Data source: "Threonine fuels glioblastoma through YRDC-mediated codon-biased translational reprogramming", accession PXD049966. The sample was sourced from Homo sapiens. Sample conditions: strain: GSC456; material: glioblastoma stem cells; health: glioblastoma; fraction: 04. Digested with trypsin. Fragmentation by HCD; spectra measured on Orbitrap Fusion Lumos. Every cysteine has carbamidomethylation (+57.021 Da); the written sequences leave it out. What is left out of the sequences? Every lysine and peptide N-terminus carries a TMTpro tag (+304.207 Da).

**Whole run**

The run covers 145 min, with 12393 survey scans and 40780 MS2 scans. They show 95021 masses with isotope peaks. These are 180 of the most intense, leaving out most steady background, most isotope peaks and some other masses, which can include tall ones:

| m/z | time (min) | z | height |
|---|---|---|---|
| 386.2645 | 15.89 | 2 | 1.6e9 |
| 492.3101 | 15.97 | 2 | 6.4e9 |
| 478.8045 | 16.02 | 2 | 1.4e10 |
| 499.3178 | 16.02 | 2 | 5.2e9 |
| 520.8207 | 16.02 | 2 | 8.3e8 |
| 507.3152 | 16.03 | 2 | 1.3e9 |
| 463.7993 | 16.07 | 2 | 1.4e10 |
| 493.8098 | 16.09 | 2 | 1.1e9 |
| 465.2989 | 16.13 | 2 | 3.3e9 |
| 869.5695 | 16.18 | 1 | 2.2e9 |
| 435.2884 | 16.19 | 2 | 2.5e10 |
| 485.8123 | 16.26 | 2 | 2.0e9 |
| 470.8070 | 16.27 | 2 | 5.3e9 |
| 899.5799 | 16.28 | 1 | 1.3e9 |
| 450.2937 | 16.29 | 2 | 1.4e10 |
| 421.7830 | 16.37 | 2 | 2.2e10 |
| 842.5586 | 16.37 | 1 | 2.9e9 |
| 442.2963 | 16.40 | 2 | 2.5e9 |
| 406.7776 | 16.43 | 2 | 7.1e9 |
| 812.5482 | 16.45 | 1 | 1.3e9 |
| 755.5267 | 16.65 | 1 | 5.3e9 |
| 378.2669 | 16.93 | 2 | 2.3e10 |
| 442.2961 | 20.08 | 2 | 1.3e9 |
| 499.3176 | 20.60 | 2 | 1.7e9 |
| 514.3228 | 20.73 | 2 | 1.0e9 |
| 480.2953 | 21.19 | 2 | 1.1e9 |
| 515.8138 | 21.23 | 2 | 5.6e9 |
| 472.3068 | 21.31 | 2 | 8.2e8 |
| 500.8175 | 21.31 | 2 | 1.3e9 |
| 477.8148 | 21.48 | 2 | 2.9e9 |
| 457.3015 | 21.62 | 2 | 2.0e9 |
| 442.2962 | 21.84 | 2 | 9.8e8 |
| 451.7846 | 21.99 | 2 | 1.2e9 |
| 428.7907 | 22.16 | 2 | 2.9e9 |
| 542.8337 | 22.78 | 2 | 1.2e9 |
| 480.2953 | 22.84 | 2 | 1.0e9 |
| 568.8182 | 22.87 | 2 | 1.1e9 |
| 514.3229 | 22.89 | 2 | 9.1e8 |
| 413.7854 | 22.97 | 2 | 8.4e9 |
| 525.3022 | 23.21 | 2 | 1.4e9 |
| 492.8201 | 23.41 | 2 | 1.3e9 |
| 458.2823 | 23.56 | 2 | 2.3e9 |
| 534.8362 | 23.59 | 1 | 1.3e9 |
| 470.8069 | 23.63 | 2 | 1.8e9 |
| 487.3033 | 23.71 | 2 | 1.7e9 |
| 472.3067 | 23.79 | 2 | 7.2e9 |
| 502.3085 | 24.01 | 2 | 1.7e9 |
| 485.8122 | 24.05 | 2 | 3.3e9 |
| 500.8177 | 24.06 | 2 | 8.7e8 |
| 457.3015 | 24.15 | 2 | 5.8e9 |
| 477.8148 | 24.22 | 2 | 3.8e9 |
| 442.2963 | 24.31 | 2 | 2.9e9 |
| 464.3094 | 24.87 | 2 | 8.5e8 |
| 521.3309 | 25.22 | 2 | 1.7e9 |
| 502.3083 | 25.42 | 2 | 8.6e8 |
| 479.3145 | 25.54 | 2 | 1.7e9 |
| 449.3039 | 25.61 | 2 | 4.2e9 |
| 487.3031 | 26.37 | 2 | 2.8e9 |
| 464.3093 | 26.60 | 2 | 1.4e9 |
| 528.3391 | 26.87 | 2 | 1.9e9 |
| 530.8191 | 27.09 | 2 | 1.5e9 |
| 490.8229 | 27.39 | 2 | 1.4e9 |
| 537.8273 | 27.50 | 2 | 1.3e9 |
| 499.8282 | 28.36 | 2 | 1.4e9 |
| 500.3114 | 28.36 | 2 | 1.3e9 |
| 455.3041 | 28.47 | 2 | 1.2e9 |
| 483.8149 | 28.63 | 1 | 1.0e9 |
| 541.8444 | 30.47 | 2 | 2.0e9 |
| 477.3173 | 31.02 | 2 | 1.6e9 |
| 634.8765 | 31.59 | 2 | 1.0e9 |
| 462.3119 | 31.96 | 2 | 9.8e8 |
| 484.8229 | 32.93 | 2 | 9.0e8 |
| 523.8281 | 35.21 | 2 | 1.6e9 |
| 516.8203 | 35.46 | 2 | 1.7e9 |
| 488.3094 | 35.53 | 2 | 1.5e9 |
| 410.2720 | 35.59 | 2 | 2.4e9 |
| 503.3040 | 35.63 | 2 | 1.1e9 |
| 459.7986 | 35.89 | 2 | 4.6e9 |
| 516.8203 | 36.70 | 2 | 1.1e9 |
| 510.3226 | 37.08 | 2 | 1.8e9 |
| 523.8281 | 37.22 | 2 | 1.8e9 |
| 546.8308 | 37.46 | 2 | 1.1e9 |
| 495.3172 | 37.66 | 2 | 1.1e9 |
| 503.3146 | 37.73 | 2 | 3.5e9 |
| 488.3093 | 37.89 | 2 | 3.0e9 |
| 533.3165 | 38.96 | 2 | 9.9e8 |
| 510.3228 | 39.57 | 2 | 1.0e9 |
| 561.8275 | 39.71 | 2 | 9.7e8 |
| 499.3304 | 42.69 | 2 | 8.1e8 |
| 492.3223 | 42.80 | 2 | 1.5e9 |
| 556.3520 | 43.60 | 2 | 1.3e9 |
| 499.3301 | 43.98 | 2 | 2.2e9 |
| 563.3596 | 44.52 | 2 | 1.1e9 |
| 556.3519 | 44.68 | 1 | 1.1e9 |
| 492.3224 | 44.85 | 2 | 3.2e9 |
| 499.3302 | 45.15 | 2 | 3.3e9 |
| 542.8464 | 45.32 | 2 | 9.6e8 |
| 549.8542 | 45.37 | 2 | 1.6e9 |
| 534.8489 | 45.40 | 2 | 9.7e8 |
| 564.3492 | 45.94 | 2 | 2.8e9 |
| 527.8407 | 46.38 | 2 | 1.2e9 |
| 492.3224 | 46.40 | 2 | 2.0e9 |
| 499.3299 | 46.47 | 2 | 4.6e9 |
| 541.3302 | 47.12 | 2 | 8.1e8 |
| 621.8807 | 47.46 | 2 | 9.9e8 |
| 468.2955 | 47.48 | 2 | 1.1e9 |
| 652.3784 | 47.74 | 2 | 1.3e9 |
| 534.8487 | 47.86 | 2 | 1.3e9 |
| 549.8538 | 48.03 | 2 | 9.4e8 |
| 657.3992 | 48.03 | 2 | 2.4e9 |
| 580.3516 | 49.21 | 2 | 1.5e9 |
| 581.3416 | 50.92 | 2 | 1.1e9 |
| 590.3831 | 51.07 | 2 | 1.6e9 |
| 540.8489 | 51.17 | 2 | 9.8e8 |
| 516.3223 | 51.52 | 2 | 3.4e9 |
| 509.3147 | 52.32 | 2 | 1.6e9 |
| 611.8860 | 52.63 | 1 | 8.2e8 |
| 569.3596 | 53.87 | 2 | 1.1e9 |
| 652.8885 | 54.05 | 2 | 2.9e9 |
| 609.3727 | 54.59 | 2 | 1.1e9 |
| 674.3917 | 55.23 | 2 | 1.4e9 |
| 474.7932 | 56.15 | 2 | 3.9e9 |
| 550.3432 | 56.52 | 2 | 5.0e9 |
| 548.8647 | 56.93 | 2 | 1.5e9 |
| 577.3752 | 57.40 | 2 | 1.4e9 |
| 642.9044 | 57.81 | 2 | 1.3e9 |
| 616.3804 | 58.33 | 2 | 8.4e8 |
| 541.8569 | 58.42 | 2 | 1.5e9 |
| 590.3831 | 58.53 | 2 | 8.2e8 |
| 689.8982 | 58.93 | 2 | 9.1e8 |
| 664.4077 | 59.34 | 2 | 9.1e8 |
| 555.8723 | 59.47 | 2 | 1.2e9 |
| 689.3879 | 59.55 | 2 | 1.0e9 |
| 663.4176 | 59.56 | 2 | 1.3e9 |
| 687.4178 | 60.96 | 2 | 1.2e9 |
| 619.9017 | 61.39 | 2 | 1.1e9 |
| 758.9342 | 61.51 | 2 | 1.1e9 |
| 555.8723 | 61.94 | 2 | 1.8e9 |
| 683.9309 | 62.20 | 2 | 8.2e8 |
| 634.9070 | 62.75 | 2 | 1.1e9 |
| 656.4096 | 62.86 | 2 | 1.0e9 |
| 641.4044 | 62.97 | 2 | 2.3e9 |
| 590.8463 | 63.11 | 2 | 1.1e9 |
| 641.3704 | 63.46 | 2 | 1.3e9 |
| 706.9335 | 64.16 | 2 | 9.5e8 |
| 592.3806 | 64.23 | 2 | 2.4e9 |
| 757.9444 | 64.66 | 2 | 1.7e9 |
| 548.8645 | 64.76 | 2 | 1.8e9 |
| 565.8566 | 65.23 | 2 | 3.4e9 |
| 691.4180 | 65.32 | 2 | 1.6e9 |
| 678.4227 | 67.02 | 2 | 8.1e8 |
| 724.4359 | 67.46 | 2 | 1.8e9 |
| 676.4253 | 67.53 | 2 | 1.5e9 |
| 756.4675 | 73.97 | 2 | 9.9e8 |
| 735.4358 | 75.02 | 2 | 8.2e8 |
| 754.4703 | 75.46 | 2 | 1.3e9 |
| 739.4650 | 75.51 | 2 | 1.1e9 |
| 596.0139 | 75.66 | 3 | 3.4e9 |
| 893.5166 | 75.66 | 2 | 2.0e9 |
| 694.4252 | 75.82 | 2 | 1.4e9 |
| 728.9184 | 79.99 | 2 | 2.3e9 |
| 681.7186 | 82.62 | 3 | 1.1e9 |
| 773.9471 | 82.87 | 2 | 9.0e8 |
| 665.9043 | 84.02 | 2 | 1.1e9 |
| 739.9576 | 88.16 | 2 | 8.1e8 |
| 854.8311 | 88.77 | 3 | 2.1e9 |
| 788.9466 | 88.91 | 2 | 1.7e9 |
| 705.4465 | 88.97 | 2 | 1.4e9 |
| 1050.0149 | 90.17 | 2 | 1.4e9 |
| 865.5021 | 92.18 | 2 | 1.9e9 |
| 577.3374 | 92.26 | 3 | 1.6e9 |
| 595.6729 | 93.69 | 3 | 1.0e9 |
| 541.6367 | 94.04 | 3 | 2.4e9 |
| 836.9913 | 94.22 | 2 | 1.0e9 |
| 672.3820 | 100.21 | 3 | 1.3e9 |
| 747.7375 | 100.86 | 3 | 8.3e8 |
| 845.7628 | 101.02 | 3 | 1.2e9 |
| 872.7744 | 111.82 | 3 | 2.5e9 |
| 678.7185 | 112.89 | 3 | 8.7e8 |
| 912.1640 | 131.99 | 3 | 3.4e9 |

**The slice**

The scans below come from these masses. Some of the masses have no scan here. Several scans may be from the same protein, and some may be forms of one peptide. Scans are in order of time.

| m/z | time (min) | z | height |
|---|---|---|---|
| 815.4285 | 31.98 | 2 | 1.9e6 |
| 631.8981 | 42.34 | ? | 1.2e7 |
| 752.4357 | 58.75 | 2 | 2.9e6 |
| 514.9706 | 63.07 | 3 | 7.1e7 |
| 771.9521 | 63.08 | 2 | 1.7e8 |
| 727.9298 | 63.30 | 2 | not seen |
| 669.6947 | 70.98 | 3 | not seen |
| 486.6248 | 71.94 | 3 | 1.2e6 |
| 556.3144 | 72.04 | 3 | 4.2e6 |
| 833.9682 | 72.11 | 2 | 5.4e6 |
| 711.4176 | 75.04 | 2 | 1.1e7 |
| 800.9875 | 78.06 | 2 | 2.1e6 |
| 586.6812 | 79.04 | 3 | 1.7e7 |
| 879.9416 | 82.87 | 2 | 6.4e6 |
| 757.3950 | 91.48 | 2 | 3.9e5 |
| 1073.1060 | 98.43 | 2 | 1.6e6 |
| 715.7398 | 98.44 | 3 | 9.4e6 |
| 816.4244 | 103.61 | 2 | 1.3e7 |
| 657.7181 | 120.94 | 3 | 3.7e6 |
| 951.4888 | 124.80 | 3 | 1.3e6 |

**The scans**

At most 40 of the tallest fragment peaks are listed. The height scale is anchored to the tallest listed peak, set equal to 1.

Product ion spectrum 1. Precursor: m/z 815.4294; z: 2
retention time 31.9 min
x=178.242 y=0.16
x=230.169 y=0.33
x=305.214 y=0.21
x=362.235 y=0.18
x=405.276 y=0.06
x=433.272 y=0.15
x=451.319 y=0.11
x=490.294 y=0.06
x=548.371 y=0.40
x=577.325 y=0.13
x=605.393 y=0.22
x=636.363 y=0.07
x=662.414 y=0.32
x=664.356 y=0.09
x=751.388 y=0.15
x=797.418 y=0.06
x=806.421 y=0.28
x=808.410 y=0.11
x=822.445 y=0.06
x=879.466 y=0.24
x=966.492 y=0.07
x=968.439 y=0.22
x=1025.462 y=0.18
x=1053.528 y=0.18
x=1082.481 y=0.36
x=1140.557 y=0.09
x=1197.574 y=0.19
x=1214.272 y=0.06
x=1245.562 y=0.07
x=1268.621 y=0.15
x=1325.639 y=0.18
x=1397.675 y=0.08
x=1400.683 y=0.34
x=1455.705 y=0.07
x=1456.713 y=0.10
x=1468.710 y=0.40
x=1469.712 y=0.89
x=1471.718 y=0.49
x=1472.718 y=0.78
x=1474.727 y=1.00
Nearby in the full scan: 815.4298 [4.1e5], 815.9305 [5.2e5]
ID: GAGSSSGCGGPK - very strong
Source protein: GTP-binding protein 2 (GTPBP2, Q9BX10)
Explained peaks:
x=178.242 y=0.16 <?>
x=230.169 y=0.33 <?>
x=305.214 y=0.21 <tag ion>
x=362.235 y=0.18 <b1>
x=405.276 y=0.06 <a2>
x=433.272 y=0.15 <b2>
x=451.319 y=0.11 <y1>
x=490.294 y=0.06 <b3>
x=548.371 y=0.40 <y2>
x=577.325 y=0.13 <b4>
x=605.393 y=0.22 <y3>
x=636.363 y=0.07 <a5>
x=662.414 y=0.32 <y4>
x=664.356 y=0.09 <b5>
x=751.388 y=0.15 <b6>
x=797.418 y=0.06 <?>
x=806.421 y=0.28 <precursor-H2O^2>
x=808.410 y=0.11 <b7>
x=822.445 y=0.06 <y5>
x=879.466 y=0.24 <y6>
x=966.492 y=0.07 <y7>
x=968.439 y=0.22 <b8>
x=1025.462 y=0.18 <b9>
x=1053.528 y=0.18 <y8>
x=1082.481 y=0.36 <b10>
x=1140.557 y=0.09 <y9>
x=1197.574 y=0.19 <y10>
x=1214.272 y=0.06 <?>
x=1245.562 y=0.07 <?>
x=1268.621 y=0.15 <y11>
x=1325.639 y=0.18 <?>
x=1397.675 y=0.08 <?>
x=1400.683 y=0.34 <?>
x=1455.705 y=0.07 <?>
x=1456.713 y=0.10 <?>
x=1468.710 y=0.40 <?>
x=1469.712 y=0.89 <?>
x=1471.718 y=0.49 <?>
x=1472.718 y=0.78 <?>
x=1474.727 y=1.00 <?>

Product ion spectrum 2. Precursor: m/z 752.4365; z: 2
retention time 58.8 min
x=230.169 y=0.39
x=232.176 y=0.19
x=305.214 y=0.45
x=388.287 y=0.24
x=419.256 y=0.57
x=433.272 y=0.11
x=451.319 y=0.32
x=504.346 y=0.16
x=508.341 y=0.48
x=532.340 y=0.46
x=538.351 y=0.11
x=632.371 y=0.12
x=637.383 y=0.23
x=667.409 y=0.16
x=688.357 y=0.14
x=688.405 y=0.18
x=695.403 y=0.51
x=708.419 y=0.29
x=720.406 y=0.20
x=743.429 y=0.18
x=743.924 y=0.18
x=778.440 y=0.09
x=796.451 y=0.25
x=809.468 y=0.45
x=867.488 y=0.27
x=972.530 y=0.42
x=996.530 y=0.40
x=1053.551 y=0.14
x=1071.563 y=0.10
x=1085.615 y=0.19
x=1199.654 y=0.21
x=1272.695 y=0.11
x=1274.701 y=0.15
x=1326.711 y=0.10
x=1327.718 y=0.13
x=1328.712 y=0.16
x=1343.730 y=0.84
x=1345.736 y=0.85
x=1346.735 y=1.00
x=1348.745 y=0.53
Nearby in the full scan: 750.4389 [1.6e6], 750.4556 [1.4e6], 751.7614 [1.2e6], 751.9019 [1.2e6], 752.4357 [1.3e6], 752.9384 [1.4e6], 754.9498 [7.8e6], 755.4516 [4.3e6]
ID: NLYTAEGK - very strong
Source protein: Activating signal cointegrator 1 complex subunit 1 (ASCC1, Q8N9N2)
Explained peaks:
x=230.169 y=0.39 <?>
x=232.176 y=0.19 <?>
x=305.214 y=0.45 <tag ion>
x=388.287 y=0.24 <?>
x=419.256 y=0.57 <b1>
x=433.272 y=0.11 <?>
x=451.319 y=0.32 <y1>
x=504.346 y=0.16 <a2>
x=508.341 y=0.48 <y2>
x=532.340 y=0.46 <b2>
x=538.351 y=0.11 <?>
x=632.371 y=0.12 <?>
x=637.383 y=0.23 <y3>
x=667.409 y=0.16 <a3>
x=688.357 y=0.14 <?>
x=688.405 y=0.18 <?>
x=695.403 y=0.51 <b3>
x=708.419 y=0.29 <y4>
x=720.406 y=0.20 <?>
x=743.429 y=0.18 <precursor-H2O^2>
x=743.924 y=0.18 <precursor-NH3^2>
x=778.440 y=0.09 <b4-H2O>
x=796.451 y=0.25 <b4>
x=809.468 y=0.45 <y5>
x=867.488 y=0.27 <b5>
x=972.530 y=0.42 <y6>
x=996.530 y=0.40 <b6>
x=1053.551 y=0.14 <b7>
x=1071.563 y=0.10 <?>
x=1085.615 y=0.19 <y7>
x=1199.654 y=0.21 <?>
x=1272.695 y=0.11 <?>
x=1274.701 y=0.15 <?>
x=1326.711 y=0.10 <?>
x=1327.718 y=0.13 <?>
x=1328.712 y=0.16 <?>
x=1343.730 y=0.84 <?>
x=1345.736 y=0.85 <?>
x=1346.735 y=1.00 <?>
x=1348.745 y=0.53 <?>

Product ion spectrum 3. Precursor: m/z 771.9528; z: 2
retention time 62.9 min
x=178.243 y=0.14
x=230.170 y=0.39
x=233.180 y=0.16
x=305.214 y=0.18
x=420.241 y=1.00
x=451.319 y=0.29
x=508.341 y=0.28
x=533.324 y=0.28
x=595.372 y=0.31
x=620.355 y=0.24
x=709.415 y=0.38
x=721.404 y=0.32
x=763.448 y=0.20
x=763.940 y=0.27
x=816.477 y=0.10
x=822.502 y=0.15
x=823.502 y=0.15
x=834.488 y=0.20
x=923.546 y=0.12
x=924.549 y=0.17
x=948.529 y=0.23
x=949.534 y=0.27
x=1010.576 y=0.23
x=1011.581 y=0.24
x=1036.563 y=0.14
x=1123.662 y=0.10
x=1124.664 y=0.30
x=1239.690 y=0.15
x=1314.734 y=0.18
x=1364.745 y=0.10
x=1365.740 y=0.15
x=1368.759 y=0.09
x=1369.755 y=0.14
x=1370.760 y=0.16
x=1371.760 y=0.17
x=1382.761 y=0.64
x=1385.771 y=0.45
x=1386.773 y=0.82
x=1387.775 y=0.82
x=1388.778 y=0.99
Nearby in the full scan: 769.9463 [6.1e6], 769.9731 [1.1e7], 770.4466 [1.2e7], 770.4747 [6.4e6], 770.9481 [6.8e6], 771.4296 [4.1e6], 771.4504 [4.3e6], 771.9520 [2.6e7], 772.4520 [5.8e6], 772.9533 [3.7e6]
ID: DISTLNSGK - very strong
Source protein: Dolichyl-diphosphooligosaccharide--protein glycosyltransferase subunit 1 (RPN1, P04843)
Explained peaks:
x=178.243 y=0.14 <?>
x=230.170 y=0.39 <?>
x=233.180 y=0.16 <?>
x=305.214 y=0.18 <tag ion>
x=420.241 y=1.00 <b1>
x=451.319 y=0.29 <y1>
x=508.341 y=0.28 <y2>
x=533.324 y=0.28 <b2>
x=595.372 y=0.31 <y3>
x=620.355 y=0.24 <b3>
x=709.415 y=0.38 <y4>
x=721.404 y=0.32 <b4>
x=763.448 y=0.20 <?>
x=763.940 y=0.27 <?>
x=816.477 y=0.10 <b5-H2O>
x=822.502 y=0.15 <y5>
x=823.502 y=0.15 <y5 iso1>
x=834.488 y=0.20 <b5>
x=923.546 y=0.12 <y6>
x=924.549 y=0.17 <?>
x=948.529 y=0.23 <b6>
x=949.534 y=0.27 <b6 iso1>
x=1010.576 y=0.23 <y7>
x=1011.581 y=0.24 <y7 iso1>
x=1036.563 y=0.14 <?>
x=1123.662 y=0.10 <y8>
x=1124.664 y=0.30 <?>
x=1239.690 y=0.15 <?>
x=1314.734 y=0.18 <?>
x=1364.745 y=0.10 <?>
x=1365.740 y=0.15 <?>
x=1368.759 y=0.09 <?>
x=1369.755 y=0.14 <?>
x=1370.760 y=0.16 <?>
x=1371.760 y=0.17 <?>
x=1382.761 y=0.64 <?>
x=1385.771 y=0.45 <?>
x=1386.773 y=0.82 <?>
x=1387.775 y=0.82 <?>
x=1388.778 y=0.99 <?>

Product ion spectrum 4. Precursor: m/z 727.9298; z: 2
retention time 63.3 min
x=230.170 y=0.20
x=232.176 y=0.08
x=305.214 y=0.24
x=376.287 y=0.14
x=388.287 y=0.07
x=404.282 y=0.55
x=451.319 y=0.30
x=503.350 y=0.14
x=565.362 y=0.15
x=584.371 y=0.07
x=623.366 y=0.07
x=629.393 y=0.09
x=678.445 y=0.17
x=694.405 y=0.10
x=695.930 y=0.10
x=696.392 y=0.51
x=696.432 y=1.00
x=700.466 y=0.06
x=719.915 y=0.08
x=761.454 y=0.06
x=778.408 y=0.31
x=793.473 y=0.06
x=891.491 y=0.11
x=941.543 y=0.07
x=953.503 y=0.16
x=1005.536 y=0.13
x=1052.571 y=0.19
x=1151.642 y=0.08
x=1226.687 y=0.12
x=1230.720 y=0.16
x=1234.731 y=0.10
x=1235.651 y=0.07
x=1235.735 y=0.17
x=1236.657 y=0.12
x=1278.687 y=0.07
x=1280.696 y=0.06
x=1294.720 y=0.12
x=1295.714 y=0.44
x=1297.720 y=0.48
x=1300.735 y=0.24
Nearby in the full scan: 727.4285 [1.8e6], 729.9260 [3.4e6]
ID: PM[+15.9949]VLAGDK - weak
Source protein: Voltage-dependent calcium channel subunit alpha-2/delta-1 (CACNA2D1, P54289), if the peptide is right
Explained peaks:
x=230.170 y=0.20 <?>
x=232.176 y=0.08 <?>
x=305.214 y=0.24 <tag ion>
x=376.287 y=0.14 <?>
x=388.287 y=0.07 <?>
x=404.282 y=0.55 <?>
x=451.319 y=0.30 <y1>
x=503.350 y=0.14 <?>
x=565.362 y=0.15 <?>
x=584.371 y=0.07 <b3-CH4SO>
x=623.366 y=0.07 <y3>
x=629.393 y=0.09 <?>
x=678.445 y=0.17 <?>
x=694.405 y=0.10 <y4>
x=695.930 y=0.10 <precursor-CH4SO^2>
x=696.392 y=0.51 <?>
x=696.432 y=1.00 <?>
x=700.466 y=0.06 <?>
x=719.915 y=0.08 <?>
x=761.454 y=0.06 <b4>
x=778.408 y=0.31 <?>
x=793.473 y=0.06 <?>
x=891.491 y=0.11 <?>
x=941.543 y=0.07 <?>
x=953.503 y=0.16 <?>
x=1005.536 y=0.13 <?>
x=1052.571 y=0.19 <?>
x=1151.642 y=0.08 <?>
x=1226.687 y=0.12 <?>
x=1230.720 y=0.16 <?>
x=1234.731 y=0.10 <?>
x=1235.651 y=0.07 <?>
x=1235.735 y=0.17 <?>
x=1236.657 y=0.12 <?>
x=1278.687 y=0.07 <?>
x=1280.696 y=0.06 <?>
x=1294.720 y=0.12 <?>
x=1295.714 y=0.44 <?>
x=1297.720 y=0.48 <?>
x=1300.735 y=0.24 <?>

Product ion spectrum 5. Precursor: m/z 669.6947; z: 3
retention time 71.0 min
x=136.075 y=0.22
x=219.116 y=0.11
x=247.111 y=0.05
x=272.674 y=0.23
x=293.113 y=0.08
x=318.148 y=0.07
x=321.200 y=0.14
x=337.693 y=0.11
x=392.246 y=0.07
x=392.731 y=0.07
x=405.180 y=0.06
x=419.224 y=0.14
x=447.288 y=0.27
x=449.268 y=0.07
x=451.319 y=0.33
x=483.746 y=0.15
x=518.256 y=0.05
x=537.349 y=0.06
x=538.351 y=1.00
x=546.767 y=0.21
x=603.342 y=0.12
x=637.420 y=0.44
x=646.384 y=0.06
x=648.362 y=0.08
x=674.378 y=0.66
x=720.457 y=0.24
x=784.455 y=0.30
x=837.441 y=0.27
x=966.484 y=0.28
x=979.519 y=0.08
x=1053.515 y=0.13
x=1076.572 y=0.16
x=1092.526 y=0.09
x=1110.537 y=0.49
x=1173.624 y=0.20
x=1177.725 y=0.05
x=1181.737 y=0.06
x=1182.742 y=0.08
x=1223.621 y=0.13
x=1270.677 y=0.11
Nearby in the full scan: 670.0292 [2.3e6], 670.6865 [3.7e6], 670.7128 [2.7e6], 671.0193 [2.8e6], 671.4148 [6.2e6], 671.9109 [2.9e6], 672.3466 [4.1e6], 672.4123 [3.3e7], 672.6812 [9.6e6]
ID: SGPGAYESGIM[+15.9949]VSK - very strong
Source protein: Voltage-dependent calcium channel subunit alpha-2/delta-1 (CACNA2D1, P54289)
Explained peaks:
x=136.075 y=0.22 <imm. Y>
x=219.116 y=0.11 <int(M[+15.9949]V-CO)>
x=247.111 y=0.05 <int(M[+15.9949]V)>
x=272.674 y=0.23 <?>
x=293.113 y=0.08 <int(YE)>
x=318.148 y=0.07 <int(GIM[+15.9949])>
x=321.200 y=0.14 <?>
x=337.693 y=0.11 <?>
x=392.246 y=0.07 <b1>
x=392.731 y=0.07 <y4^2>
x=405.180 y=0.06 <int(SGIM[+15.9949])>
x=419.224 y=0.14 <?>
x=447.288 y=0.27 <?>
x=449.268 y=0.07 <b2>
x=451.319 y=0.33 <y1>
x=483.746 y=0.15 <?>
x=518.256 y=0.05 <?>
x=537.349 y=0.06 <?>
x=538.351 y=1.00 <y2>
x=546.767 y=0.21 <?>
x=603.342 y=0.12 <b4>
x=637.420 y=0.44 <y3>
x=646.384 y=0.06 <a5>
x=648.362 y=0.08 <precursor-CH4SO^3>
x=674.378 y=0.66 <b5>
x=720.457 y=0.24 <y4-CH4SO>
x=784.455 y=0.30 <y4>
x=837.441 y=0.27 <b6>
x=966.484 y=0.28 <b7>
x=979.519 y=0.08 <?>
x=1053.515 y=0.13 <b8>
x=1076.572 y=0.16 <?>
x=1092.526 y=0.09 <b9-H2O>
x=1110.537 y=0.49 <b9>
x=1173.624 y=0.20 <?>
x=1177.725 y=0.05 <?>
x=1181.737 y=0.06 <?>
x=1182.742 y=0.08 <?>
x=1223.621 y=0.13 <b10>
x=1270.677 y=0.11 <?>

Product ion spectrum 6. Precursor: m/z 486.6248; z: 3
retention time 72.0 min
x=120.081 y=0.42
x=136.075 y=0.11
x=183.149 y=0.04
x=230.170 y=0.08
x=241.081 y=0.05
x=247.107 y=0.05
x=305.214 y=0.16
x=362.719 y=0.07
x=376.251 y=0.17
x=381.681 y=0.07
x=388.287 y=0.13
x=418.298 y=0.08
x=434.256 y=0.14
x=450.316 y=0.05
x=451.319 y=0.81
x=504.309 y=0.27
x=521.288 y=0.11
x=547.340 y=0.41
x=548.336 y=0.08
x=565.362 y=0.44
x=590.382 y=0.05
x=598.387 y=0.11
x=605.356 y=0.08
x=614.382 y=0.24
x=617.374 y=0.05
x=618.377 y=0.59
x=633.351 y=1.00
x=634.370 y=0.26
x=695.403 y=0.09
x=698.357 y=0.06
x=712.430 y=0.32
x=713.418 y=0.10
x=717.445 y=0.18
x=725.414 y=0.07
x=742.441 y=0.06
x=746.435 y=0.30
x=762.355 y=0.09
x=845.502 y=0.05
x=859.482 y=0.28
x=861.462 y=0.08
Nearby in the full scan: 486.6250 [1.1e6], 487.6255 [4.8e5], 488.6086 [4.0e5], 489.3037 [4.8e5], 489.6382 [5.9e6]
ID: AQEIFNK - very strong
Source protein: Voltage-dependent calcium channel subunit alpha-2/delta-1 (CACNA2D1, P54289)
Explained peaks:
x=120.081 y=0.42 <imm. F>
x=136.075 y=0.11 <?>
x=183.149 y=0.04 <?>
x=230.170 y=0.08 <?>
x=241.081 y=0.05 <?>
x=247.107 y=0.05 <?>
x=305.214 y=0.16 <tag ion>
x=362.719 y=0.07 <?>
x=376.251 y=0.17 <b1>
x=381.681 y=0.07 <?>
x=388.287 y=0.13 <?>
x=418.298 y=0.08 <?>
x=434.256 y=0.14 <?>
x=450.316 y=0.05 <?>
x=451.319 y=0.81 <y1>
x=504.309 y=0.27 <b2>
x=521.288 y=0.11 <?>
x=547.340 y=0.41 <?>
x=548.336 y=0.08 <y2-NH3>
x=565.362 y=0.44 <y2>
x=590.382 y=0.05 <?>
x=598.387 y=0.11 <?>
x=605.356 y=0.08 <a3>
x=614.382 y=0.24 <?>
x=617.374 y=0.05 <?>
x=618.377 y=0.59 <?>
x=633.351 y=1.00 <b3>
x=634.370 y=0.26 <?>
x=695.403 y=0.09 <y3-NH3>
x=698.357 y=0.06 <?>
x=712.430 y=0.32 <y3>
x=713.418 y=0.10 <?>
x=717.445 y=0.18 <?>
x=725.414 y=0.07 <?>
x=742.441 y=0.06 <?>
x=746.435 y=0.30 <b4>
x=762.355 y=0.09 <?>
x=845.502 y=0.05 <?>
x=859.482 y=0.28 <?>
x=861.462 y=0.08 <?>

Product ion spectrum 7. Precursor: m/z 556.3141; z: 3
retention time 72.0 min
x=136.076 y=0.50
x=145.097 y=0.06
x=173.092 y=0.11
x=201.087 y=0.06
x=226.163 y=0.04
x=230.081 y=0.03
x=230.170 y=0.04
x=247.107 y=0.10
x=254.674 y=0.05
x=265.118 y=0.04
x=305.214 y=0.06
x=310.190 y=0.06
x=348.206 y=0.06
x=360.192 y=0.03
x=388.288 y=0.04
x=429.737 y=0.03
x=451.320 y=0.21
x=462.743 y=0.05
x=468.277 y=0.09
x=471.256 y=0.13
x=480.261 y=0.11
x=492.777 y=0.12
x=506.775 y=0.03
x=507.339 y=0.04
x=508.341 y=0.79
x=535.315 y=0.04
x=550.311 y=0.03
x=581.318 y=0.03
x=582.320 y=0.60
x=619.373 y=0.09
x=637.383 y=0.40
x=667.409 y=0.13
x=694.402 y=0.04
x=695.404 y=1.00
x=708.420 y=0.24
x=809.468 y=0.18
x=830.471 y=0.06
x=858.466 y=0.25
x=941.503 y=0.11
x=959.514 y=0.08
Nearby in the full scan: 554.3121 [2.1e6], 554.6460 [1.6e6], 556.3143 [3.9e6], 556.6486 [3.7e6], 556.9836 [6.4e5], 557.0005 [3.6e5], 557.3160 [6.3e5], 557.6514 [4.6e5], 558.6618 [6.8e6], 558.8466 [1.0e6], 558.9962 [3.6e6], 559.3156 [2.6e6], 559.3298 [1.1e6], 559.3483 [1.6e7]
Against scan 2, this peptide measures about 163.06 Da heavier. The peaks in common include that scan's y1, y2, y3, y4 and y5. Moved by the same mass: that scan's b1 to 582.320 (b2 here), b2 to 695.404 (b3 here), b3 to 858.466 (b4 here), b4 to 959.514 (b5 here).
ID: YNLYTAEGK - very strong
Source protein: Activating signal cointegrator 1 complex subunit 1 (ASCC1, Q8N9N2)
Explained peaks:
x=136.076 y=0.50 <imm. Y>
x=145.097 y=0.06 <int(TA-CO)>
x=173.092 y=0.11 <int(TA)>
x=201.087 y=0.06 <int(AE)>
x=226.163 y=0.04 <y1^2>
x=230.081 y=0.03 <?>
x=230.170 y=0.04 <?>
x=247.107 y=0.10 <int(YT-H2O)>
x=254.674 y=0.05 <y2^2>
x=265.118 y=0.04 <int(YT)>
x=305.214 y=0.06 <tag ion>
x=310.190 y=0.06 <y3-H2O^2>
x=348.206 y=0.06 <?>
x=360.192 y=0.03 <?>
x=388.288 y=0.04 <?>
x=429.737 y=0.03 <?>
x=451.320 y=0.21 <y1>
x=462.743 y=0.05 <?>
x=468.277 y=0.09 <b1>
x=471.256 y=0.13 <?>
x=480.261 y=0.11 <?>
x=492.777 y=0.12 <?>
x=506.775 y=0.03 <?>
x=507.339 y=0.04 <?>
x=508.341 y=0.79 <y2>
x=535.315 y=0.04 <?>
x=550.311 y=0.03 <precursor-H2O^3>
x=581.318 y=0.03 <?>
x=582.320 y=0.60 <b2>
x=619.373 y=0.09 <y3-H2O>
x=637.383 y=0.40 <y3>
x=667.409 y=0.13 <a3>
x=694.402 y=0.04 <?>
x=695.404 y=1.00 <b3>
x=708.420 y=0.24 <y4>
x=809.468 y=0.18 <y5>
x=830.471 y=0.06 <a4>
x=858.466 y=0.25 <b4>
x=941.503 y=0.11 <b5-H2O>
x=959.514 y=0.08 <b5>

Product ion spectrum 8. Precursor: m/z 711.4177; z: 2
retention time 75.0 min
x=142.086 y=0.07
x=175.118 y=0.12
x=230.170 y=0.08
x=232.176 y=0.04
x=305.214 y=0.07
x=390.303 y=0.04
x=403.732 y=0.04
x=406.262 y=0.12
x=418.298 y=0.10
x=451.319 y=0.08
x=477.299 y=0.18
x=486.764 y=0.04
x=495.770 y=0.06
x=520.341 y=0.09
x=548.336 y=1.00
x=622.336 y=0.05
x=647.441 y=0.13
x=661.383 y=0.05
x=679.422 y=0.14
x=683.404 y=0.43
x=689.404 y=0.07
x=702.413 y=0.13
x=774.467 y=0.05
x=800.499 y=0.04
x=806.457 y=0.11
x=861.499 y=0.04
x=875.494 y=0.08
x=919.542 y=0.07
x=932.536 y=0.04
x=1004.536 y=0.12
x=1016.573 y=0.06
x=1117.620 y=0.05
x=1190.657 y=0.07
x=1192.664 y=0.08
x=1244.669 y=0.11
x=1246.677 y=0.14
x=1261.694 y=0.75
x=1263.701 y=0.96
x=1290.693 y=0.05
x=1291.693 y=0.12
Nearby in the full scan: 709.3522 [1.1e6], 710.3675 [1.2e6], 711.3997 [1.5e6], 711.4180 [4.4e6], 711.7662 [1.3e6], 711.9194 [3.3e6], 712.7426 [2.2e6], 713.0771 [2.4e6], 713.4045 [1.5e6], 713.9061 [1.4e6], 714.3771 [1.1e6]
ID: TSEIALLQSR - moderate
Source protein: Dolichyl-diphosphooligosaccharide--protein glycosyltransferase subunit 1 (RPN1, P04843), if the peptide is right
Explained peaks:
x=142.086 y=0.07 <?>
x=175.118 y=0.12 <y1>
x=230.170 y=0.08 <?>
x=232.176 y=0.04 <?>
x=305.214 y=0.07 <tag ion>
x=390.303 y=0.04 <?>
x=403.732 y=0.04 <?>
x=406.262 y=0.12 <b1>
x=418.298 y=0.10 <?>
x=451.319 y=0.08 <?>
x=477.299 y=0.18 <?>
x=486.764 y=0.04 <?>
x=495.770 y=0.06 <?>
x=520.341 y=0.09 <?>
x=548.336 y=1.00 <?>
x=622.336 y=0.05 <b3>
x=647.441 y=0.13 <?>
x=661.383 y=0.05 <?>
x=679.422 y=0.14 <?>
x=683.404 y=0.43 <?>
x=689.404 y=0.07 <?>
x=702.413 y=0.13 <precursor-H2O^2>
x=774.467 y=0.05 <?>
x=800.499 y=0.04 <y7>
x=806.457 y=0.11 <b5>
x=861.499 y=0.04 <?>
x=875.494 y=0.08 <?>
x=919.542 y=0.07 <b6>
x=932.536 y=0.04 <?>
x=1004.536 y=0.12 <?>
x=1016.573 y=0.06 <y9>
x=1117.620 y=0.05 <?>
x=1190.657 y=0.07 <?>
x=1192.664 y=0.08 <?>
x=1244.669 y=0.11 <?>
x=1246.677 y=0.14 <?>
x=1261.694 y=0.75 <?>
x=1263.701 y=0.96 <?>
x=1290.693 y=0.05 <?>
x=1291.693 y=0.12 <?>

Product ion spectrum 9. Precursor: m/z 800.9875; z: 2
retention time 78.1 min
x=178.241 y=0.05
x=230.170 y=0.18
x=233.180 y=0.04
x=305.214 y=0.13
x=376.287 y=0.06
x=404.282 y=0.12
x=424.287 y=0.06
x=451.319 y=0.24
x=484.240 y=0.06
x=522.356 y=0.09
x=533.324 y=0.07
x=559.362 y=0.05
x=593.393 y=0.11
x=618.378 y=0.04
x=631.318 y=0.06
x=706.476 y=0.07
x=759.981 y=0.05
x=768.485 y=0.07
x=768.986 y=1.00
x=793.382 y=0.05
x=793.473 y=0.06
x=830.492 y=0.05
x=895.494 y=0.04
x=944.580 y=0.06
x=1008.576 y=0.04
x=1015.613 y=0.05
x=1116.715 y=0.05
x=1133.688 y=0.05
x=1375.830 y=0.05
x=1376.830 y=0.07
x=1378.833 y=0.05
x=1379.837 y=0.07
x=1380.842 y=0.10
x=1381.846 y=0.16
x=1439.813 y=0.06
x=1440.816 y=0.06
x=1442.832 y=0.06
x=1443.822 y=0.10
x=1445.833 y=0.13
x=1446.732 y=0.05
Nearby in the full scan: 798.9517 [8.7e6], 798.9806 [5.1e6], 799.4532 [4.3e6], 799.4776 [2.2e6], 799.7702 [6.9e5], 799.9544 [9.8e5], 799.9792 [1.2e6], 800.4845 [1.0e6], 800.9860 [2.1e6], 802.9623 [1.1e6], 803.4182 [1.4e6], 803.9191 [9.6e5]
ID: VEM[+15.9949]TIIAAK with an M+1 precursor - very strong
Source protein: DNA-directed RNA polymerase III subunit RPC6 (POLR3F, Q9H1D9)
Explained peaks:
x=178.241 y=0.05 <?>
x=230.170 y=0.18 <?>
x=233.180 y=0.04 <?>
x=305.214 y=0.13 <tag ion>
x=376.287 y=0.06 <a1>
x=404.282 y=0.12 <b1>
x=424.287 y=0.06 <?>
x=451.319 y=0.24 <y1>
x=484.240 y=0.06 <?>
x=522.356 y=0.09 <y2>
x=533.324 y=0.07 <b2>
x=559.362 y=0.05 <?>
x=593.393 y=0.11 <y3>
x=618.378 y=0.04 <?>
x=631.318 y=0.06 <?>
x=706.476 y=0.07 <y4>
x=759.981 y=0.05 <?>
x=768.485 y=0.07 <precursor-CH4SO^2>
x=768.986 y=1.00 <precursor-CH4SO^2 iso1>
x=793.382 y=0.05 <?>
x=793.473 y=0.06 <?>
x=830.492 y=0.05 <b5-CH4SO>
x=895.494 y=0.04 <?>
x=944.580 y=0.06 <?>
x=1008.576 y=0.04 <?>
x=1015.613 y=0.05 <?>
x=1116.715 y=0.05 <?>
x=1133.688 y=0.05 <?>
x=1375.830 y=0.05 <?>
x=1376.830 y=0.07 <?>
x=1378.833 y=0.05 <?>
x=1379.837 y=0.07 <?>
x=1380.842 y=0.10 <?>
x=1381.846 y=0.16 <?>
x=1439.813 y=0.06 <?>
x=1440.816 y=0.06 <?>
x=1442.832 y=0.06 <?>
x=1443.822 y=0.10 <?>
x=1445.833 y=0.13 <?>
x=1446.732 y=0.05 <?>

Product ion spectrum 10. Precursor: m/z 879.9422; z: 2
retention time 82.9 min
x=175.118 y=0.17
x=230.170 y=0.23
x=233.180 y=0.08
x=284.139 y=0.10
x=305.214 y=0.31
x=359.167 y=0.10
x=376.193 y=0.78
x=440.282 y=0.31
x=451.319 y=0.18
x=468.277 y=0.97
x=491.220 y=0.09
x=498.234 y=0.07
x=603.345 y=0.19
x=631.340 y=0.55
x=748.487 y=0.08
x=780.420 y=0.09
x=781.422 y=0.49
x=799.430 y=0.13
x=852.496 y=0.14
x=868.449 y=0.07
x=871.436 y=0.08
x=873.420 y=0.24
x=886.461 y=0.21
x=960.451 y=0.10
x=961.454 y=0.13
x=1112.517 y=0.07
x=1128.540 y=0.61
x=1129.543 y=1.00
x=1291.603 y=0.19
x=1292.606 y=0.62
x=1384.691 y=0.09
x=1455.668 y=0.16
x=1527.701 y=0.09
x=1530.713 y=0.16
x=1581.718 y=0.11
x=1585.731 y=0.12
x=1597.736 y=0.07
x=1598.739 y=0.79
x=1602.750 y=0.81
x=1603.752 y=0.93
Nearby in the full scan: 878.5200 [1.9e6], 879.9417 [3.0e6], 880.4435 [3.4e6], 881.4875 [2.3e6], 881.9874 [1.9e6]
ID: YYPASPWVDNSR - very strong
Source protein: Voltage-dependent calcium channel subunit alpha-2/delta-1 (CACNA2D1, P54289)
Explained peaks:
x=175.118 y=0.17 <y1>
x=230.170 y=0.23 <?>
x=233.180 y=0.08 <?>
x=284.139 y=0.10 <int(PW)>
x=305.214 y=0.31 <tag ion>
x=359.167 y=0.10 <y3-NH3>
x=376.193 y=0.78 <y3>
x=440.282 y=0.31 <a1>
x=451.319 y=0.18 <?>
x=468.277 y=0.97 <b1>
x=491.220 y=0.09 <y4>
x=498.234 y=0.07 <int(PWVD)>
x=603.345 y=0.19 <a2>
x=631.340 y=0.55 <b2>
x=748.487 y=0.08 <?>
x=780.420 y=0.09 <?>
x=781.422 y=0.49 <b4-H2O>
x=799.430 y=0.13 <b4>
x=852.496 y=0.14 <?>
x=868.449 y=0.07 <b5-H2O>
x=871.436 y=0.08 <?>
x=873.420 y=0.24 <y7>
x=886.461 y=0.21 <b5>
x=960.451 y=0.10 <y8>
x=961.454 y=0.13 <?>
x=1112.517 y=0.07 <?>
x=1128.540 y=0.61 <y10>
x=1129.543 y=1.00 <?>
x=1291.603 y=0.19 <y11>
x=1292.606 y=0.62 <?>
x=1384.691 y=0.09 <?>
x=1455.668 y=0.16 <?>
x=1527.701 y=0.09 <?>
x=1530.713 y=0.16 <?>
x=1581.718 y=0.11 <?>
x=1585.731 y=0.12 <?>
x=1597.736 y=0.07 <?>
x=1598.739 y=0.79 <?>
x=1602.750 y=0.81 <?>
x=1603.752 y=0.93 <?>

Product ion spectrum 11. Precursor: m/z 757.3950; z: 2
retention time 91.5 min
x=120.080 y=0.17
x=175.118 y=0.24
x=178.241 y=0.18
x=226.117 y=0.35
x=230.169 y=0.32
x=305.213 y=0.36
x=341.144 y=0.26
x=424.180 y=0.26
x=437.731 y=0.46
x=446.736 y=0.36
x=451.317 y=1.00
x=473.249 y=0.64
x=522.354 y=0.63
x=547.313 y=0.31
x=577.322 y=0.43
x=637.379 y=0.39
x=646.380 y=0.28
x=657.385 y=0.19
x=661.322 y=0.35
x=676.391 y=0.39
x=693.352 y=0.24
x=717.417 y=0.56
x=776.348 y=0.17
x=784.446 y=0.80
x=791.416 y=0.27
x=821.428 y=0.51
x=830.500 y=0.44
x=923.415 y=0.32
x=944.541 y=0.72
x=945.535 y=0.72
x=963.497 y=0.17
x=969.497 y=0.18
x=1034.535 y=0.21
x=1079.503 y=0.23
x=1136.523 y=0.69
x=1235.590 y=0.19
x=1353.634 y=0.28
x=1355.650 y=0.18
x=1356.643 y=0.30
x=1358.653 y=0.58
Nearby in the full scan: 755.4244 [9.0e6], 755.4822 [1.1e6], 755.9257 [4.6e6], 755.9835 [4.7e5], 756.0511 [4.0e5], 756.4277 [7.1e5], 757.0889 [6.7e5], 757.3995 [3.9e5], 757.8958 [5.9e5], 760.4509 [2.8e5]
ID: CLDLYLCPR - strong
Source protein: Ribosome biogenesis protein BOP1 (BOP1, Q14137)
Explained peaks:
x=120.080 y=0.17 <?>
x=175.118 y=0.24 <y1>
x=178.241 y=0.18 <?>
x=226.117 y=0.35 <?>
x=230.169 y=0.32 <?>
x=305.213 y=0.36 <tag ion>
x=341.144 y=0.26 <?>
x=424.180 y=0.26 <?>
x=437.731 y=0.46 <?>
x=446.736 y=0.36 <?>
x=451.317 y=1.00 <?>
x=473.249 y=0.64 <?>
x=522.354 y=0.63 <?>
x=547.313 y=0.31 <?>
x=577.322 y=0.43 <?>
x=637.379 y=0.39 <?>
x=646.380 y=0.28 <?>
x=657.385 y=0.19 <?>
x=661.322 y=0.35 <?>
x=676.391 y=0.39 <?>
x=693.352 y=0.24 <b3>
x=717.417 y=0.56 <?>
x=776.348 y=0.17 <?>
x=784.446 y=0.80 <?>
x=791.416 y=0.27 <?>
x=821.428 y=0.51 <y6>
x=830.500 y=0.44 <?>
x=923.415 y=0.32 <?>
x=944.541 y=0.72 <?>
x=945.535 y=0.72 <?>
x=963.497 y=0.17 <?>
x=969.497 y=0.18 <b5>
x=1034.535 y=0.21 <?>
x=1079.503 y=0.23 <?>
x=1136.523 y=0.69 <?>
x=1235.590 y=0.19 <?>
x=1353.634 y=0.28 <?>
x=1355.650 y=0.18 <?>
x=1356.643 y=0.30 <?>
x=1358.653 y=0.58 <?>

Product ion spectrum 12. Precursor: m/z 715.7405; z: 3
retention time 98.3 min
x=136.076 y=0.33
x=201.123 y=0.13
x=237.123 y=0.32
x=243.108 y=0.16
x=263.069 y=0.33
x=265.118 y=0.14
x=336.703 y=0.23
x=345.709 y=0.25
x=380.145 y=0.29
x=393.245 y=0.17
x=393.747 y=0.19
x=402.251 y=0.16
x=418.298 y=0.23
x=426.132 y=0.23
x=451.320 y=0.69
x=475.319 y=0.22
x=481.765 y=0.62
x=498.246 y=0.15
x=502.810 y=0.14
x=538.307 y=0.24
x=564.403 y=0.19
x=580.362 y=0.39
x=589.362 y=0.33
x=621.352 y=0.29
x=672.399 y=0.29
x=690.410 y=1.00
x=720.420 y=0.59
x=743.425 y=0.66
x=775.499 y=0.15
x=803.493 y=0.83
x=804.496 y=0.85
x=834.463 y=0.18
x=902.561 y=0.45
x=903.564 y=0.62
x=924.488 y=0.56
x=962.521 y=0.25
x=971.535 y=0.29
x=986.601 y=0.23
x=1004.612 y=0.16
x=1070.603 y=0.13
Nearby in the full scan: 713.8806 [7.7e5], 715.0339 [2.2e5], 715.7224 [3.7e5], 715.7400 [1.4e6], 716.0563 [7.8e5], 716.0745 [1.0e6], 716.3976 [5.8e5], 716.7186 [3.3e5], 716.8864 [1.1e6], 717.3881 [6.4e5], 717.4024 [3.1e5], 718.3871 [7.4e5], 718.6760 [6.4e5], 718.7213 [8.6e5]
ID: TASGVNQLVDIYEK - very strong
Source protein: Voltage-dependent calcium channel subunit alpha-2/delta-1 (CACNA2D1, P54289)
Explained peaks:
x=136.076 y=0.33 <imm. Y>
x=201.123 y=0.13 <?>
x=237.123 y=0.32 <?>
x=243.108 y=0.16 <?>
x=263.069 y=0.33 <?>
x=265.118 y=0.14 <?>
x=336.703 y=0.23 <?>
x=345.709 y=0.25 <?>
x=380.145 y=0.29 <?>
x=393.245 y=0.17 <?>
x=393.747 y=0.19 <?>
x=402.251 y=0.16 <?>
x=418.298 y=0.23 <?>
x=426.132 y=0.23 <?>
x=451.320 y=0.69 <y1>
x=475.319 y=0.22 <?>
x=481.765 y=0.62 <?>
x=498.246 y=0.15 <?>
x=502.810 y=0.14 <?>
x=538.307 y=0.24 <?>
x=564.403 y=0.19 <?>
x=580.362 y=0.39 <y2>
x=589.362 y=0.33 <?>
x=621.352 y=0.29 <b4>
x=672.399 y=0.29 <?>
x=690.410 y=1.00 <?>
x=720.420 y=0.59 <b5>
x=743.425 y=0.66 <y3>
x=775.499 y=0.15 <?>
x=803.493 y=0.83 <?>
x=804.496 y=0.85 <?>
x=834.463 y=0.18 <b6>
x=902.561 y=0.45 <?>
x=903.564 y=0.62 <?>
x=924.488 y=0.56 <?>
x=962.521 y=0.25 <b7>
x=971.535 y=0.29 <y5>
x=986.601 y=0.23 <?>
x=1004.612 y=0.16 <?>
x=1070.603 y=0.13 <y6>

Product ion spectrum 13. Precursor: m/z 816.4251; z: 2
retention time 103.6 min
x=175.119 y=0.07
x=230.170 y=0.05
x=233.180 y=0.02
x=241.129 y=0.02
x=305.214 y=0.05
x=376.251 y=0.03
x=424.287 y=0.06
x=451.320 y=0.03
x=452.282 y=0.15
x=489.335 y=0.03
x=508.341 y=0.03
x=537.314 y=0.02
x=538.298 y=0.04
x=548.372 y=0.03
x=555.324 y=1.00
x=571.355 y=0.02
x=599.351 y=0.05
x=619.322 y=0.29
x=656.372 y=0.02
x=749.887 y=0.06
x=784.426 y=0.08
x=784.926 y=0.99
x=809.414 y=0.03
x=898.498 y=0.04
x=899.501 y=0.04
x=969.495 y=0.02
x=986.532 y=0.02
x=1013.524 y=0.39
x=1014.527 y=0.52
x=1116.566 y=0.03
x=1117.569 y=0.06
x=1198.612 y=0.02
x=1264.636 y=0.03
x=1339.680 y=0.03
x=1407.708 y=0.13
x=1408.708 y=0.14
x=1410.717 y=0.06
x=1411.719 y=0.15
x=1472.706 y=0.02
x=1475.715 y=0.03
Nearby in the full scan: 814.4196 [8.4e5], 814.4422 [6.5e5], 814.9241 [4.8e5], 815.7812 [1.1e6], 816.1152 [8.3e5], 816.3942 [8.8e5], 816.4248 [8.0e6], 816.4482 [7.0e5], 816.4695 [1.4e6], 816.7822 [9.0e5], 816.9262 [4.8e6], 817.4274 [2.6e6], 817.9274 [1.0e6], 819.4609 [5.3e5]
ID: FFGEIDPSLM[+15.9949]R - very strong
Source protein: Voltage-dependent calcium channel subunit alpha-2/delta-1 (CACNA2D1, P54289)
Explained peaks:
x=175.119 y=0.07 <y1>
x=230.170 y=0.05 <?>
x=233.180 y=0.02 <?>
x=241.129 y=0.02 <?>
x=305.214 y=0.05 <tag ion>
x=376.251 y=0.03 <?>
x=424.287 y=0.06 <a1>
x=451.320 y=0.03 <?>
x=452.282 y=0.15 <b1>
x=489.335 y=0.03 <?>
x=508.341 y=0.03 <?>
x=537.314 y=0.02 <?>
x=538.298 y=0.04 <?>
x=548.372 y=0.03 <?>
x=555.324 y=1.00 <y5-CH4SO>
x=571.355 y=0.02 <a2>
x=599.351 y=0.05 <b2>
x=619.322 y=0.29 <y5>
x=656.372 y=0.02 <b3>
x=749.887 y=0.06 <?>
x=784.426 y=0.08 <precursor-CH4SO^2>
x=784.926 y=0.99 <?>
x=809.414 y=0.03 <?>
x=898.498 y=0.04 <b5>
x=899.501 y=0.04 <b5 iso1>
x=969.495 y=0.02 <y9-CH4SO>
x=986.532 y=0.02 <?>
x=1013.524 y=0.39 <b6>
x=1014.527 y=0.52 <?>
x=1116.566 y=0.03 <y10-CH4SO>
x=1117.569 y=0.06 <?>
x=1198.612 y=0.02 <?>
x=1264.636 y=0.03 <?>
x=1339.680 y=0.03 <?>
x=1407.708 y=0.13 <?>
x=1408.708 y=0.14 <?>
x=1410.717 y=0.06 <?>
x=1411.719 y=0.15 <?>
x=1472.706 y=0.02 <?>
x=1475.715 y=0.03 <?>

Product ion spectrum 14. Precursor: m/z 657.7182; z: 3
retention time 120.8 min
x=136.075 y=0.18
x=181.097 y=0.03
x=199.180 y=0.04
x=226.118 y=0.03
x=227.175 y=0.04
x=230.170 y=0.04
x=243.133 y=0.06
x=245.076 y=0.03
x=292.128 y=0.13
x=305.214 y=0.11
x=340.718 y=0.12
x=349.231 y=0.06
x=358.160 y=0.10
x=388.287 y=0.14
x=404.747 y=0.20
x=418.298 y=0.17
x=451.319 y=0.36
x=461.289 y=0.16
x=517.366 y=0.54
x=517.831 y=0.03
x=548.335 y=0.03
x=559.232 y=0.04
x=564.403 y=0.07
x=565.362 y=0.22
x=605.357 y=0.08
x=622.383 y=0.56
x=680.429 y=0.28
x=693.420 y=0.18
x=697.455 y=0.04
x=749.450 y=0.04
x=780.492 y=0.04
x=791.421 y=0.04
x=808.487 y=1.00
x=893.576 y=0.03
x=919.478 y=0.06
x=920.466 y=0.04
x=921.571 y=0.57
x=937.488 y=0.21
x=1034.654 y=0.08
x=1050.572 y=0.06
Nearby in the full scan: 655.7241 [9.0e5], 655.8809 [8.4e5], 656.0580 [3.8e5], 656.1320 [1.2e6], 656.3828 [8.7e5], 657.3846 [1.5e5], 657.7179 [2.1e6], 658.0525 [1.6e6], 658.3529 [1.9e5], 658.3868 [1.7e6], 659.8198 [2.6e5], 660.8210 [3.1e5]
ID: LVYQIIEDAGNK - very strong
Source protein: DNA-directed RNA polymerase III subunit RPC6 (POLR3F, Q9H1D9)
Explained peaks:
x=136.075 y=0.18 <imm. Y>
x=181.097 y=0.03 <?>
x=199.180 y=0.04 <int(II-CO)>
x=226.118 y=0.03 <?>
x=227.175 y=0.04 <int(II)>
x=230.170 y=0.04 <?>
x=243.133 y=0.06 <int(IE)>
x=245.076 y=0.03 <int(ED)>
x=292.128 y=0.13 <int(YQ)>
x=305.214 y=0.11 <tag ion>
x=340.718 y=0.12 <?>
x=349.231 y=0.06 <?>
x=358.160 y=0.10 <int(IED)>
x=388.287 y=0.14 <?>
x=404.747 y=0.20 <?>
x=418.298 y=0.17 <b1>
x=451.319 y=0.36 <y1>
x=461.289 y=0.16 <?>
x=517.366 y=0.54 <b2>
x=517.831 y=0.03 <?>
x=548.335 y=0.03 <y2-NH3>
x=559.232 y=0.04 <?>
x=564.403 y=0.07 <?>
x=565.362 y=0.22 <y2>
x=605.357 y=0.08 <y3-NH3>
x=622.383 y=0.56 <y3>
x=680.429 y=0.28 <b3>
x=693.420 y=0.18 <y4>
x=697.455 y=0.04 <?>
x=749.450 y=0.04 <?>
x=780.492 y=0.04 <a4>
x=791.421 y=0.04 <y5-NH3>
x=808.487 y=1.00 <b4>
x=893.576 y=0.03 <a5>
x=919.478 y=0.06 <y6-H2O>
x=920.466 y=0.04 <y6-NH3>
x=921.571 y=0.57 <b5>
x=937.488 y=0.21 <y6>
x=1034.654 y=0.08 <b6>
x=1050.572 y=0.06 <y7>

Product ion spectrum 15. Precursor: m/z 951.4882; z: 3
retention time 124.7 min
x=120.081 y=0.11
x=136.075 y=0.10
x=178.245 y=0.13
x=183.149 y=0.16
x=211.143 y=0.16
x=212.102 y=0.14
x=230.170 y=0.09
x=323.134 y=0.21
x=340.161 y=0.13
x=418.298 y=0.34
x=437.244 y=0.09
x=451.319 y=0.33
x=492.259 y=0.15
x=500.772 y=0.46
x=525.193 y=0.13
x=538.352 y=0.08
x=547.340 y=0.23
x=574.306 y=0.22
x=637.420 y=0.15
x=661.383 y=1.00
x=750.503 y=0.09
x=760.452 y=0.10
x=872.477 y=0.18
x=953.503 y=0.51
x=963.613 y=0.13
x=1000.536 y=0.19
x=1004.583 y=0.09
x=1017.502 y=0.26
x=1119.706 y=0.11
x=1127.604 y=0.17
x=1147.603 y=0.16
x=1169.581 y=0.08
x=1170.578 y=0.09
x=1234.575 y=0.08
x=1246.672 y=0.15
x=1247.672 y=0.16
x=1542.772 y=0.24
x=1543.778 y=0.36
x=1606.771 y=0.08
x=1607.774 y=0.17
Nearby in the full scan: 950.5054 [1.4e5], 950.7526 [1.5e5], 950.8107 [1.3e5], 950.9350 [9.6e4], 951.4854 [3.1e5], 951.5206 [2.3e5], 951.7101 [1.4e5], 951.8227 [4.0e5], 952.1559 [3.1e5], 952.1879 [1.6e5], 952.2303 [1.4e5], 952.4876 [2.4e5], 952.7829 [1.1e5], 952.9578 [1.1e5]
ID: IENPNQFVPLYTDPQEVLEM[+15.9949]R - strong
Source protein: Beta-adducin (ADD2, P35612)
Explained peaks:
x=120.081 y=0.11 <imm. F>
x=136.075 y=0.10 <imm. Y>
x=178.245 y=0.13 <?>
x=183.149 y=0.16 <?>
x=211.143 y=0.16 <?>
x=212.102 y=0.14 <?>
x=230.170 y=0.09 <?>
x=323.134 y=0.21 <?>
x=340.161 y=0.13 <int(PNQ)>
x=418.298 y=0.34 <b1>
x=437.244 y=0.09 <?>
x=451.319 y=0.33 <?>
x=492.259 y=0.15 <?>
x=500.772 y=0.46 <?>
x=525.193 y=0.13 <?>
x=538.352 y=0.08 <?>
x=547.340 y=0.23 <b2>
x=574.306 y=0.22 <?>
x=637.420 y=0.15 <?>
x=661.383 y=1.00 <b3>
x=750.503 y=0.09 <?>
x=760.452 y=0.10 <?>
x=872.477 y=0.18 <b5>
x=953.503 y=0.51 <y8-CH4SO>
x=963.613 y=0.13 <?>
x=1000.536 y=0.19 <b6>
x=1004.583 y=0.09 <?>
x=1017.502 y=0.26 <y8>
x=1119.706 y=0.11 <?>
x=1127.604 y=0.17 <?>
x=1147.603 y=0.16 <b7>
x=1169.581 y=0.08 <y10-CH4SO>
x=1170.578 y=0.09 <y10-CH4SO iso1>
x=1234.575 y=0.08 <?>
x=1246.672 y=0.15 <b8>
x=1247.672 y=0.16 <b8 iso1>
x=1542.772 y=0.24 <y13-CH4SO>
x=1543.778 y=0.36 <y13-CH4SO iso1>
x=1606.771 y=0.08 <y13>
x=1607.774 y=0.17 <?>

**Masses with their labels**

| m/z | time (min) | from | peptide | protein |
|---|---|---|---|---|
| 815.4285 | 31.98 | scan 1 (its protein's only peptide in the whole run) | GAGSSSGCGGPK | GTPBP2 (rests on one peptide) |
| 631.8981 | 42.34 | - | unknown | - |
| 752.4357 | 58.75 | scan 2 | NLYTAEGK | ASCC1 |
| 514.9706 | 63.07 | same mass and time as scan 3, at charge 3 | DISTLNSGK | RPN1 |
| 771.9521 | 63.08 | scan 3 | DISTLNSGK | RPN1 |
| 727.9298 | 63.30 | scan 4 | PM[+15.9949]VLAGDK (uncertain) | CACNA2D1, if the peptide is right |
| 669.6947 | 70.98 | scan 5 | SGPGAYESGIM[+15.9949]VSK | CACNA2D1 |
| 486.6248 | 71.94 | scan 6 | AQEIFNK | CACNA2D1 |
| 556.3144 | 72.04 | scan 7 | YNLYTAEGK | ASCC1 |
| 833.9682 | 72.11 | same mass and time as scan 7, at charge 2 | YNLYTAEGK | ASCC1 |
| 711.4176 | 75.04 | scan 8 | TSEIALLQSR (uncertain) | RPN1, if the peptide is right |
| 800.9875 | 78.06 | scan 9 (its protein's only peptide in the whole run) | VEM[+15.9949]TIIAAK with an M+1 precursor | POLR3F (rests on one peptide) |
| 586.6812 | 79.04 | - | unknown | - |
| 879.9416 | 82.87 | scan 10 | YYPASPWVDNSR | CACNA2D1 |
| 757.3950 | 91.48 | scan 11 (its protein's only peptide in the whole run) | CLDLYLCPR | BOP1 (rests on one peptide) |
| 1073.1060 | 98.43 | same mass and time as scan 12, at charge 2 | TASGVNQLVDIYEK | CACNA2D1 |
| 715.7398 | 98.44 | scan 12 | TASGVNQLVDIYEK | CACNA2D1 |
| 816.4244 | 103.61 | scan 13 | FFGEIDPSLM[+15.9949]R | CACNA2D1 |
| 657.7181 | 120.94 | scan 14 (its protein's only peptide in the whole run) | LVYQIIEDAGNK | POLR3F (rests on one peptide) |
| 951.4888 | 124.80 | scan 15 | IENPNQFVPLYTDPQEVLEM[+15.9949]R | ADD2 |

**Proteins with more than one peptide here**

- Scans 2 and 7: 2 peptides of Activating signal cointegrator 1 complex subunit 1 (ASCC1, Q8N9N2). These scans cover residues 323-331 of its 400 residues.
- Scans 5, 6, 10, 12 and 13: 5 peptides of Voltage-dependent calcium channel subunit alpha-2/delta-1 (CACNA2D1, P54289). These scans cover residues 50-63, 217-228, 369-375, 783-796 and 874-884 of its 1103 residues. Scan 4 may belong here too.
- Scans 9 and 14: 2 peptides of DNA-directed RNA polymerase III subunit RPC6 (POLR3F, Q9H1D9). These scans cover residues 94-105 and 248-256 of its 316 residues.